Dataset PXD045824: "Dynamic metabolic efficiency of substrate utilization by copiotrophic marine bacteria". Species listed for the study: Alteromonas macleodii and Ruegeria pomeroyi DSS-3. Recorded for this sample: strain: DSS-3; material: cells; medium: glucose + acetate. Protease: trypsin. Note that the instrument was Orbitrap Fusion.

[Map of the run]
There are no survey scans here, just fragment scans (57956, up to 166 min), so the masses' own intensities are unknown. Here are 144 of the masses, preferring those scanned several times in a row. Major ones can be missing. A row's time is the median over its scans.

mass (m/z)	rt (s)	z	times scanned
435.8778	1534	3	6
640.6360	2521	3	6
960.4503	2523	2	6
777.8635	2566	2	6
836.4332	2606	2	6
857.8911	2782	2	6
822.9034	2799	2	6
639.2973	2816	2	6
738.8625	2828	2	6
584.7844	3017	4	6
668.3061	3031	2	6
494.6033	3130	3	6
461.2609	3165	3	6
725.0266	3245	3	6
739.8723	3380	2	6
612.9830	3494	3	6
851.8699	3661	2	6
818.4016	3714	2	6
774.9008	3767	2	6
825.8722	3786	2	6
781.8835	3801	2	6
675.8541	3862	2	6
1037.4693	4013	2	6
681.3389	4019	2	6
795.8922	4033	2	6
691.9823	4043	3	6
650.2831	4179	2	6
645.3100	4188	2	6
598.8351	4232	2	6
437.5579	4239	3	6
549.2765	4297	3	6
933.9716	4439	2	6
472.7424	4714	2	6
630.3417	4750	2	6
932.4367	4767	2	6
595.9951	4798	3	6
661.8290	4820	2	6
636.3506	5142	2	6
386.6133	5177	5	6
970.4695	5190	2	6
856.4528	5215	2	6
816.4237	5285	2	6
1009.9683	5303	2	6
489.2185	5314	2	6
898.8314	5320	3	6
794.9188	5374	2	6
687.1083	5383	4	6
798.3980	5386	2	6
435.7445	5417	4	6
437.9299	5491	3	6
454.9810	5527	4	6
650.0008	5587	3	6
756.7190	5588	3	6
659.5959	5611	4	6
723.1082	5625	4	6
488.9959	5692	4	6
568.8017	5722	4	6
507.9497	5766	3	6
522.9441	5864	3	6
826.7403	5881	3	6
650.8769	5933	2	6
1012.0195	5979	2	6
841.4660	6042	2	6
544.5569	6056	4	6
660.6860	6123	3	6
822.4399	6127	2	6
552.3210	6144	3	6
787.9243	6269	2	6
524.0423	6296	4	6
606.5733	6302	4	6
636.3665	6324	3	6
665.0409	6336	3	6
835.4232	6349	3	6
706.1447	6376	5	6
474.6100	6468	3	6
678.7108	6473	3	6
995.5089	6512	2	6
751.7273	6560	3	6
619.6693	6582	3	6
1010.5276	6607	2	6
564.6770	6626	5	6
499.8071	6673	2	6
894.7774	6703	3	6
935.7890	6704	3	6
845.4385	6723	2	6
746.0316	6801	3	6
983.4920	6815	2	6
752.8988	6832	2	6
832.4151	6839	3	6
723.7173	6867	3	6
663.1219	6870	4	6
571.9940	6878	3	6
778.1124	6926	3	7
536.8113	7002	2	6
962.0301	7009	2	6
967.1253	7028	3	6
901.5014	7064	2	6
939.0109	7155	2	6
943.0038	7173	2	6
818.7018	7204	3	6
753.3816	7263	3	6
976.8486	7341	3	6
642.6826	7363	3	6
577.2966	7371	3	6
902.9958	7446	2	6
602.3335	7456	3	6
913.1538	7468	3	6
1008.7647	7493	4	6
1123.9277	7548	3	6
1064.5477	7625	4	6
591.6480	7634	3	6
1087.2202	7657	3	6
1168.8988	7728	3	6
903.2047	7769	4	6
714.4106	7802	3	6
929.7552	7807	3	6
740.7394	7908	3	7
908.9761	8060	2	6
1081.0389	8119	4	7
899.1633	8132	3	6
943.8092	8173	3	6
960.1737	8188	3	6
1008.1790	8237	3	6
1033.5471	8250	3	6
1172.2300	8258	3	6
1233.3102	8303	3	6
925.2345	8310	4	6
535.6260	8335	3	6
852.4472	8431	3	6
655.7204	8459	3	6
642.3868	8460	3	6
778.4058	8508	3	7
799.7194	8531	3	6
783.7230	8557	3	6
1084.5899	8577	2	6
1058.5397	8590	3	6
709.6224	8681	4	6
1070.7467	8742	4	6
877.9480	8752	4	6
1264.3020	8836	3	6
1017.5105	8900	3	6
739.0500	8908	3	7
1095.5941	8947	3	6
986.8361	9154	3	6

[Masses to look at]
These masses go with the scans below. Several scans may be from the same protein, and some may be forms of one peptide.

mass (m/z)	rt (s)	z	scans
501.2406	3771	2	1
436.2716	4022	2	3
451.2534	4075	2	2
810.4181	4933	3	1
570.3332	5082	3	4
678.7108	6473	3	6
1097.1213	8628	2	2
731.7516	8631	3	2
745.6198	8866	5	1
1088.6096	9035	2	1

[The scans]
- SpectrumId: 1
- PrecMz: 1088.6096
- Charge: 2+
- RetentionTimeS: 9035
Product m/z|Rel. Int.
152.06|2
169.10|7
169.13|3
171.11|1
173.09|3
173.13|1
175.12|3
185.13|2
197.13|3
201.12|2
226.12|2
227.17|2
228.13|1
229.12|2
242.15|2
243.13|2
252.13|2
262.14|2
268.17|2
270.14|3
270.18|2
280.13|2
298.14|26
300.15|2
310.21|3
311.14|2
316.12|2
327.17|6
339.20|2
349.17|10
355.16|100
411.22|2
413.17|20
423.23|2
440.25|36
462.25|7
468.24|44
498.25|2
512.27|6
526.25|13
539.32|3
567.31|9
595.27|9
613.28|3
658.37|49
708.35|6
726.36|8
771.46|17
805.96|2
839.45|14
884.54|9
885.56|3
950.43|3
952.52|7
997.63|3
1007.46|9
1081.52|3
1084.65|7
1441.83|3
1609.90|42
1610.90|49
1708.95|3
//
Best match: (pyro)-QSVGLVPAEDLSLLLPVLSDK, 0.99
Protein: serine-type D-Ala-D-Ala carboxypeptidase (SPO2739, Q5LPW0)
What each peak is: b4 at 355.16; y15 iso1 at 1610.90; y6 at 658.37; b5 at 468.24; y15 at 1609.90; a5 at 440.25; b3 at 298.14; internal-PAED at 413.17; y7 at 771.46; internal-PAEDL at 526.25; y3 at 349.17; b6 at 567.31; y8 at 884.54; y10 at 1084.65; internal-PA at 169.10; y4 at 462.25; internal-PVLSD at 512.27; a4 at 327.17; internal-PAEDLS at 613.28; a3 at 270.14; internal-VP at 197.13; y9 at 997.63; internal-LVP at 310.21; y16 at 1708.95; a6 at 539.32; internal-VP-CO at 169.13; b3-H2O at 280.13; internal-LS at 201.12; internal-DL at 229.12; y2 at 262.14; internal-AED at 316.12; internal-VGL at 270.18; internal-LL at 227.17; internal-VPA at 268.17; internal-LS-CO at 173.13; internal-GL at 171.11

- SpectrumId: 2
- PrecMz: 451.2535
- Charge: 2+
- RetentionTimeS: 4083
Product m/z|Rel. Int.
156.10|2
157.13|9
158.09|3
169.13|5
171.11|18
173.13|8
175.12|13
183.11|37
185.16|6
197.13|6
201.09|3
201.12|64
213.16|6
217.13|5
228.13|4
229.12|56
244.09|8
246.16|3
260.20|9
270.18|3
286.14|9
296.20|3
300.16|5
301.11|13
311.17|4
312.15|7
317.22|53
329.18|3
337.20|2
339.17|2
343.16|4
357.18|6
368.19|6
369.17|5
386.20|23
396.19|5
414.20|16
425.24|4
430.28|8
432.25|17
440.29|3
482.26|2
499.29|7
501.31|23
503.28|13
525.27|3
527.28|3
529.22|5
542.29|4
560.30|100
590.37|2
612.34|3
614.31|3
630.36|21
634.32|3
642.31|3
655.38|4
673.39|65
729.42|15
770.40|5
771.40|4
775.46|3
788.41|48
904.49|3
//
Best match: LDIGADGLK, 0.99
Protein: serine-type D-Ala-D-Ala carboxypeptidase (SPO2739, Q5LPW0)
What each peak is: y6 at 560.30; y7 at 673.39; a2 at 201.12; b2 at 229.12; y3 at 317.22; y8 at 788.41; y4 at 432.25; internal-GADG at 301.11; y5 at 503.28; internal-DIG at 286.14; y2 at 260.20; internal-GAD at 244.09; internal-DIGA at 357.18; y8-H2O at 770.40; y6-H2O at 542.29; y7-H2O at 655.38; b7 at 642.31; a7 at 614.31; y7^2 at 337.20
Likely interfering peptide: GIVEAIAAR, charge 2, m/z 450.27; its peaks: b2 at 171.11; y1 at 175.12; y2 at 246.16; b3 at 270.18; y4 at 430.28; y5 at 501.31; y6 at 630.36; y7 at 729.42

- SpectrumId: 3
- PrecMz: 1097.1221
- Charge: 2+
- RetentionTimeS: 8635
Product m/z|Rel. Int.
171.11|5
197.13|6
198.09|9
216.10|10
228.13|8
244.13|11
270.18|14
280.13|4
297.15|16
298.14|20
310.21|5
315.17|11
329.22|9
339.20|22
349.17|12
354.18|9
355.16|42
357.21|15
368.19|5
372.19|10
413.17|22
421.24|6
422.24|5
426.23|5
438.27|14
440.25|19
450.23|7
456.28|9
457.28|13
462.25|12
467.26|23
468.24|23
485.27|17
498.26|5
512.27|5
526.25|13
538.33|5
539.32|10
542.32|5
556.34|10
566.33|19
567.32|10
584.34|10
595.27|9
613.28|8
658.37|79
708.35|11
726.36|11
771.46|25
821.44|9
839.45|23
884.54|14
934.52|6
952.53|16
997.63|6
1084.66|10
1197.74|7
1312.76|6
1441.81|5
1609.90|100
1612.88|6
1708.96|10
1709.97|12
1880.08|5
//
Relative to scan 1, the neutral mass is about 17.03 Da heavier. Recurring here: scan 1's y4, y6, y7, y8, y9, y10, y15 and y16. Shifted by that mass: that scan's b3 to 315.17, b4 to 372.19, b5 to 485.27, b6 to 584.34.
Best match: QSVGLVPAEDLSLLLPVLSDK, 0.99
Protein: serine-type D-Ala-D-Ala carboxypeptidase (SPO2739, Q5LPW0)
What each peak is: y15 at 1609.90; y6 at 658.37; b4-NH3 at 355.16; y7 at 771.46; b5-H2O at 467.26; b5-NH3 at 468.24; internal-PAED at 413.17; b3-NH3 at 298.14; b6-H2O at 566.33; b5 at 485.27; b3-H2O at 297.15; internal-SVGL at 357.21; internal-VGL at 270.18; y8 at 884.54; internal-PAEDL at 526.25; a5 at 457.28; y4 at 462.25; y16 iso1 at 1709.97; y3 at 349.17; b3 at 315.17; y2-H2O at 244.13; b2 at 216.10; y10 at 1084.66; b6 at 584.34; b4 at 372.19; a6 at 556.34; y16 at 1708.96; b2-H2O at 198.09; b4-H2O at 354.18; internal-PAEDLS at 613.28; y11 at 1197.74; y12 at 1312.76; internal-VP at 197.13; y9 at 997.63; internal-PVLSD at 512.27; internal-GL at 171.11; internal-LVP at 310.21; y13 at 1441.81

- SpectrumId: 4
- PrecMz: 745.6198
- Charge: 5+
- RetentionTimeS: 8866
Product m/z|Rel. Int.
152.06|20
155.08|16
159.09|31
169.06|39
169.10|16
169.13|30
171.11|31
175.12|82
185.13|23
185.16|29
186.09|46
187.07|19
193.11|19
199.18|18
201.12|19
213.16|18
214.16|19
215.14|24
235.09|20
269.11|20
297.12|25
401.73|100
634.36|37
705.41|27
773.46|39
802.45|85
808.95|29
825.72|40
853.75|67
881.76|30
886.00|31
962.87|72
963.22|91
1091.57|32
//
Best match: GQQLAELVIKPDDLPEIRRPLVAAEAVPAGGFVVR, 0.60
Protein: serine-type D-Ala-D-Ala carboxypeptidase (SPO2739, Q5LPW0), if the peptide is right
What each peak is: y8^2 at 401.73; y8 at 802.45; y1 at 175.12; b2 at 186.09; b2-NH3 at 169.06; y6 at 634.36; y7 at 705.41; b3-NH3 at 297.12

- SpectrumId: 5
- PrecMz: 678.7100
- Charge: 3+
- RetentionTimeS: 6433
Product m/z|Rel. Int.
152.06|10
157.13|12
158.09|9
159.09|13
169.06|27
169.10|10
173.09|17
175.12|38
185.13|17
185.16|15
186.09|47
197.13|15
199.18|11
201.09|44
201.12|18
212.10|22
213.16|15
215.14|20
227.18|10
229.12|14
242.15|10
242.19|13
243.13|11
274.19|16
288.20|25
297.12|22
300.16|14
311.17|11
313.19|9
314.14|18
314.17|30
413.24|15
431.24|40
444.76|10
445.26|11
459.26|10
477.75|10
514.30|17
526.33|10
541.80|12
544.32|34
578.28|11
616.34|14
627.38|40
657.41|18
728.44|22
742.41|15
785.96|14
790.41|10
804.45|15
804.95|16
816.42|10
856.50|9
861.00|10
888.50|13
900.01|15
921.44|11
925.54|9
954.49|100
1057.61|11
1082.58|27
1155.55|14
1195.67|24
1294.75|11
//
Best match: GQQLAELVIKPDDLPEIR, 0.99
Protein: serine-type D-Ala-D-Ala carboxypeptidase (SPO2739, Q5LPW0)
What each peak is: y8 at 954.49; b2 at 186.09; y5 at 627.38; y1 at 175.12; internal-LAE at 314.17; y9 at 1082.58; b2-NH3 at 169.06; y2 at 288.20; y10 at 1195.67; b3-NH3 at 297.12; b3 at 314.14; y4 at 514.30; y14^2 iso1 at 804.95; internal-AELV at 413.24; y6 at 742.41; y14^2 at 804.45; y9^2 at 541.80; y11 at 1294.75; y15^2 at 861.00; y8^2 at 477.75; internal-QLA at 313.19; a2 at 158.09
Likely interfering peptide: AEVEVTDAEMTQAILGQAR, charge 3, m/z 678.00; its peaks: b2 at 201.09; b3 at 300.16; y4 at 431.24; y5 at 544.32; y6 at 657.41; y7 at 728.44; y8 at 856.50

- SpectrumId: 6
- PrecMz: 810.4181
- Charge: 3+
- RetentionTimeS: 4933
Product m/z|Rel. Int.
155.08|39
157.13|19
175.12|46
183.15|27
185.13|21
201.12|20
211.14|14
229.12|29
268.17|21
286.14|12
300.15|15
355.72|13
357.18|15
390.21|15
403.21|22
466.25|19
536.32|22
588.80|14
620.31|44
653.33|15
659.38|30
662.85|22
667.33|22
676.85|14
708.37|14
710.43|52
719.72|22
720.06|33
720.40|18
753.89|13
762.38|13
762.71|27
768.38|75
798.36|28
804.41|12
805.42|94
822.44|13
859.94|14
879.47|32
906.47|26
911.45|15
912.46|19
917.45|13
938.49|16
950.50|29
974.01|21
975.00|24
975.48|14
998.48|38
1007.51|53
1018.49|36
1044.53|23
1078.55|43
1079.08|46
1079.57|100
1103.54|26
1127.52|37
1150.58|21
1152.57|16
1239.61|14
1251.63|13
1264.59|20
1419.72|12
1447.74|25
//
Best match: LDIGADGLKTGHTAEAGYGLVGSAR, 0.90
Protein: serine-type D-Ala-D-Ala carboxypeptidase (SPO2739, Q5LPW0)
What each peak is: y8-NH3 at 805.42; y21-NH3^2 at 1007.51; y1 at 175.12; y9 at 879.47; y7 at 659.38; y10 at 950.50; b2 at 229.12; y22^2 at 1044.53; y8-NH3^2 at 403.21; y12 at 1150.58; a2 at 201.12; y4 at 390.21; internal-DIGA at 357.18; y8 at 822.44; y13 at 1251.63; b17^2 at 804.41; internal-DIG at 286.14

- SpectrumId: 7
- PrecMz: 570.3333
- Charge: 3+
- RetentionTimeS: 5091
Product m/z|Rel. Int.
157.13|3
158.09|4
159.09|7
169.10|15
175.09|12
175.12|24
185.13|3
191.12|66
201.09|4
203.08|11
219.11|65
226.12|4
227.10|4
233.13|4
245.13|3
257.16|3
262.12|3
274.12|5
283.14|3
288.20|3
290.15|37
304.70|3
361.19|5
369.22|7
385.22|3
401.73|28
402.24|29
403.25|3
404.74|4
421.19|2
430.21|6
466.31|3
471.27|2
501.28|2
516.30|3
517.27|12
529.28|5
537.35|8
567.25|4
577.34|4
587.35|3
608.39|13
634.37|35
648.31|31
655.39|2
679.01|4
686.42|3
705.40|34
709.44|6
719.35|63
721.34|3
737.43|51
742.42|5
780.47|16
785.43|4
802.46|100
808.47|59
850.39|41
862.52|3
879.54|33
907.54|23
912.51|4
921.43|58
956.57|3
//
Best match: RPLVAAEAVPAGGFVVR, 0.99
Protein: serine-type D-Ala-D-Ala carboxypeptidase (SPO2739, Q5LPW0)
What each peak is: y8 at 802.46; b8 at 808.47; b7 at 737.43; y6 at 634.37; y7 at 705.40; a9 at 879.54; y8^2 at 401.73; y1 at 175.12; b9 at 907.54; a8 at 780.47; internal-PA at 169.10; b6 at 608.39; b5 at 537.35; b7^2 at 369.22; a7 at 709.44; internal-PAGGF at 430.21; internal-PAGGFV at 529.28; internal-GGFV at 361.19; b8^2 at 404.74; y8-NH3 at 785.43; internal-AE at 201.09; internal-PAG at 226.12; y5 at 577.34; y1-NH3 at 158.09; b6^2 at 304.70; b4 at 466.31; internal-PAGG at 283.14; internal-GGF at 262.12; y2-NH3 at 257.16
Likely interfering peptide: HLSNDVEPEVVEALR, charge 3, m/z 569.63; its peaks: y2 at 288.20; b5 at 567.25; y5 at 587.35; y6 at 686.42; y8 at 912.51

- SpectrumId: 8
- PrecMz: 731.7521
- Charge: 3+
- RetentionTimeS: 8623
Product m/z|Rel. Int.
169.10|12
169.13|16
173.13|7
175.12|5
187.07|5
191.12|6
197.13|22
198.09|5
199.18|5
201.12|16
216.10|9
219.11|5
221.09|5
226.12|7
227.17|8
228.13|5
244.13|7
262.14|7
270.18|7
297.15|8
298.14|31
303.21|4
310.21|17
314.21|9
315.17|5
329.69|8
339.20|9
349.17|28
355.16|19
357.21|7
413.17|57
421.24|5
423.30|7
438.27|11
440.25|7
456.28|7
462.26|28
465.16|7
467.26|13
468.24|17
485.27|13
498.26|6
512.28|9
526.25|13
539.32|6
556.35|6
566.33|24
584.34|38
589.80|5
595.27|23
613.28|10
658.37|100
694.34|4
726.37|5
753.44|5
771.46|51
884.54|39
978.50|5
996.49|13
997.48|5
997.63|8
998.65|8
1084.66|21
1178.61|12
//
The same neutral mass as scan 3, at another charge and at about the same time. The peaks in common include that scan's b6, y3, y4, y6, y7, y8, y9 and y10.
Best match: QSVGLVPAEDLSLLLPVLSDK, 0.99
Protein: serine-type D-Ala-D-Ala carboxypeptidase (SPO2739, Q5LPW0)
What each peak is: y6 at 658.37; internal-PAED at 413.17; y7 at 771.46; y8 at 884.54; b6 at 584.34; b3-NH3 at 298.14; y3 at 349.17; y4 at 462.26; b6-H2O at 566.33; internal-VP at 197.13; y10 at 1084.66; b4-NH3 at 355.16; b5-NH3 at 468.24; internal-LVP at 310.21; internal-VP-CO at 169.13; internal-LS at 201.12; b5-H2O at 467.26; b10 at 996.49; internal-PAEDL at 526.25; b5 at 485.27; b12-H2O at 1178.61; internal-PA at 169.10; internal-PAEDLS at 613.28; internal-LSL at 314.21; b2 at 216.10; b3-H2O at 297.15; internal-LL at 227.17; y6^2 at 329.69; y9 at 997.63; y2 at 262.14; internal-LLPV at 423.30; internal-VGL at 270.18; y2-H2O at 244.13; internal-SVGL at 357.21; internal-LS-CO at 173.13; a6 at 556.35; b3 at 315.17; internal-LL-CO at 199.18; b2-H2O at 198.09

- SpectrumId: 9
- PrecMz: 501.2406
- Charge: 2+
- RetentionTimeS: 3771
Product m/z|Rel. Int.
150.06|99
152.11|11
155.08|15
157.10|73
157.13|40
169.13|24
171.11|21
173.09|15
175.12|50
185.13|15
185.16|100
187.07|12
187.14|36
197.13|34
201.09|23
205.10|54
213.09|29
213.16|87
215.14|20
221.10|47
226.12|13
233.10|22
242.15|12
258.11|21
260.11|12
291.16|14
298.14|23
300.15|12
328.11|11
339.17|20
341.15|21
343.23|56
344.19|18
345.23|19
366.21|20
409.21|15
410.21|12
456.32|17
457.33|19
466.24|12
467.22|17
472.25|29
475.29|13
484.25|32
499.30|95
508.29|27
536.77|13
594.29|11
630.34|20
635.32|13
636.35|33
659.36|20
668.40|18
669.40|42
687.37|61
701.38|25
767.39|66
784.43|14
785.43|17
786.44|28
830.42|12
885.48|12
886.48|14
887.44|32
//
Best match: QLNAGPAEAM, 0.90
Protein: serine-type D-Ala-D-Ala carboxypeptidase (SPO2739, Q5LPW0)
What each peak is: y1 at 150.06; y2 at 221.10; b5 at 484.25; b3-NH3 at 339.17; b5-NH3 at 467.22; b4-H2O at 409.21; b7-NH3 at 635.32; b2 at 242.15; b4-NH3 at 410.21; b5-H2O at 466.24

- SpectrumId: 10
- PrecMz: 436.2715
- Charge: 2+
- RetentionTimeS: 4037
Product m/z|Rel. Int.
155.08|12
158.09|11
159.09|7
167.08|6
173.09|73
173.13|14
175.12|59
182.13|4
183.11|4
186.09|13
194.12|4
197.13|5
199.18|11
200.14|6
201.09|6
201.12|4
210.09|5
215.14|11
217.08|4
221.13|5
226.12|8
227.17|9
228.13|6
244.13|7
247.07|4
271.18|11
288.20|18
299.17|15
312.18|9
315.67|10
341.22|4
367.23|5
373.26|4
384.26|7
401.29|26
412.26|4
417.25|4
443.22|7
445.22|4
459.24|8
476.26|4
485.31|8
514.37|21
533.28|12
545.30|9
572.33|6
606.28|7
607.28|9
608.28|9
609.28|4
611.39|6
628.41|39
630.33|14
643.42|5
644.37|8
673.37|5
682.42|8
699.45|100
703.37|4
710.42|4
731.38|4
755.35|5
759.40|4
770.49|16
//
Best match: TAANLLLR, 0.99
Protein: serine-type D-Ala-D-Ala carboxypeptidase (SPO2739, Q5LPW0)
What each peak is: y6 at 699.45; b2 at 173.09; y1 at 175.12; y5 at 628.41; y3 at 401.29; y4 at 514.37; y2 at 288.20; y7 at 770.49; internal-ANL at 299.17; internal-AN at 186.09; b2-H2O at 155.08; y1-NH3 at 158.09; y2-NH3 at 271.18; internal-LL-CO at 199.18; internal-LL at 227.17; b3-H2O at 226.12; y6-NH3 at 682.42; y3-NH3 at 384.26; b3 at 244.13; y5-NH3 at 611.39; internal-NL-CO at 200.14; internal-NL at 228.13; internal-ANLL at 412.26; internal-NLL at 341.22

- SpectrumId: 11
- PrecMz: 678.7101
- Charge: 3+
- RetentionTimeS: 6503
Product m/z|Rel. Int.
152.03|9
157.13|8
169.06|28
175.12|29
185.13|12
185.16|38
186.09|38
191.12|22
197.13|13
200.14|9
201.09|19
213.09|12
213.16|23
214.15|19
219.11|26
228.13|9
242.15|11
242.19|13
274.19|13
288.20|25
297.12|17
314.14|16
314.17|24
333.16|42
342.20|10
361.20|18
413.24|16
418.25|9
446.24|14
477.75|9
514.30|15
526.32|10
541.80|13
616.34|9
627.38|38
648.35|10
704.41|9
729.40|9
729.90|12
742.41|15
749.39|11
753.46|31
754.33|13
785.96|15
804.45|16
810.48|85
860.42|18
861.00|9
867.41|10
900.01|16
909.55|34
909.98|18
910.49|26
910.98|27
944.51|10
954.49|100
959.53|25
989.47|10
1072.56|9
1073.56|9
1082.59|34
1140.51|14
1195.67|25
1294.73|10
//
Same precursor as scan 5. The peaks in common include that scan's y8, y8^2, y9, y9^2, y10, y11, y14^2 and y15^2.
Best match: GQQLAELVIKPDDLPEIR, 0.99
Protein: serine-type D-Ala-D-Ala carboxypeptidase (SPO2739, Q5LPW0)
What each peak is: y8 at 954.49; b2 at 186.09; y5 at 627.38; y9 at 1082.59; y1 at 175.12; b2-NH3 at 169.06; y10 at 1195.67; y2 at 288.20; internal-LAE at 314.17; b3-NH3 at 297.12; b3 at 314.14; y14^2 at 804.45; internal-AELV at 413.24; y4 at 514.30; y6 at 742.41; y9^2 at 541.80; y11 at 1294.73; internal-ELV at 342.20; y12^2 at 704.41; y8^2 at 477.75; y15^2 at 861.00

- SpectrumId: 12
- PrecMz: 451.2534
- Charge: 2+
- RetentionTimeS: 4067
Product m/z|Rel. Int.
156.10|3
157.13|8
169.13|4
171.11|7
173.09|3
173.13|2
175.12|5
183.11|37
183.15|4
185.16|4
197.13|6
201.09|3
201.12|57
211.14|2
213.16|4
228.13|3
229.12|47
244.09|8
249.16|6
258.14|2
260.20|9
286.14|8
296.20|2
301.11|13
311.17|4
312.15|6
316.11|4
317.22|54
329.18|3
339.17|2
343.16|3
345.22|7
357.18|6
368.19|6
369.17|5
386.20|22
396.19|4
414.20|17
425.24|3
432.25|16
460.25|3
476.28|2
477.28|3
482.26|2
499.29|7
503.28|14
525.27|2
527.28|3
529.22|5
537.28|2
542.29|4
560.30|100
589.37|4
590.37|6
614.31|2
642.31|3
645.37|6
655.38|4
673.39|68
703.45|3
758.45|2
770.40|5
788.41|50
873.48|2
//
Same precursor as scan 2 and at about the same time. Shared peaks include that scan's b7, y2, y3, y4, y5, y6, y7 and y8.
Best match: LDIGADGLK, 0.99
Protein: serine-type D-Ala-D-Ala carboxypeptidase (SPO2739, Q5LPW0)
What each peak is: y6 at 560.30; y7 at 673.39; a2 at 201.12; y3 at 317.22; y8 at 788.41; b2 at 229.12; y4 at 432.25; y5 at 503.28; internal-GADG at 301.11; y2 at 260.20; internal-DIG at 286.14; internal-GAD at 244.09; internal-IG at 171.11; internal-DIGA at 357.18; y8-H2O at 770.40; y7-H2O at 655.38; y6-H2O at 542.29; b7 at 642.31; a7 at 614.31
Likely interfering peptide: YLAEDLGKDGIR, charge 3, m/z 450.57; its peaks: y1 at 175.12; y3 at 345.22; y4 at 460.25; y6 at 645.37; y7 at 758.45; y8 at 873.48

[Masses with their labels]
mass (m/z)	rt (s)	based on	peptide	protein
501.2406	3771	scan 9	QLNAGPAEAM	serine-type D-Ala-D-Ala carboxypeptidase (Q5LPW0)
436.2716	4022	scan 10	TAANLLLR	serine-type D-Ala-D-Ala carboxypeptidase (Q5LPW0)
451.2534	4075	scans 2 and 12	LDIGADGLK	serine-type D-Ala-D-Ala carboxypeptidase (Q5LPW0)
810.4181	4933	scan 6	LDIGADGLKTGHTAEAGYGLVGSAR	serine-type D-Ala-D-Ala carboxypeptidase (Q5LPW0)
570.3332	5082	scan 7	RPLVAAEAVPAGGFVVR	serine-type D-Ala-D-Ala carboxypeptidase (Q5LPW0)
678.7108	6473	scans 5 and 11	GQQLAELVIKPDDLPEIR	serine-type D-Ala-D-Ala carboxypeptidase (Q5LPW0)
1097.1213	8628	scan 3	QSVGLVPAEDLSLLLPVLSDK	serine-type D-Ala-D-Ala carboxypeptidase (Q5LPW0)
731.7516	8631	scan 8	QSVGLVPAEDLSLLLPVLSDK	serine-type D-Ala-D-Ala carboxypeptidase (Q5LPW0)
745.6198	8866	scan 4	GQQLAELVIKPDDLPEIRRPLVAAEAVPAGGFVVR (uncertain)	serine-type D-Ala-D-Ala carboxypeptidase (Q5LPW0), if the peptide is right
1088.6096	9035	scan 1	(pyro)-QSVGLVPAEDLSLLLPVLSDK	serine-type D-Ala-D-Ala carboxypeptidase (Q5LPW0)

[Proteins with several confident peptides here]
- Scans 1, 2, 3, 5, 6, 7, 8, 9, 10, 11 and 12: 7 peptides of serine-type D-Ala-D-Ala carboxypeptidase (SPO2739, Q5LPW0). These scans cover residues 214-238, 295-315, 334-368 and 371-388 of its 388 residues. Scan 4 may belong here too.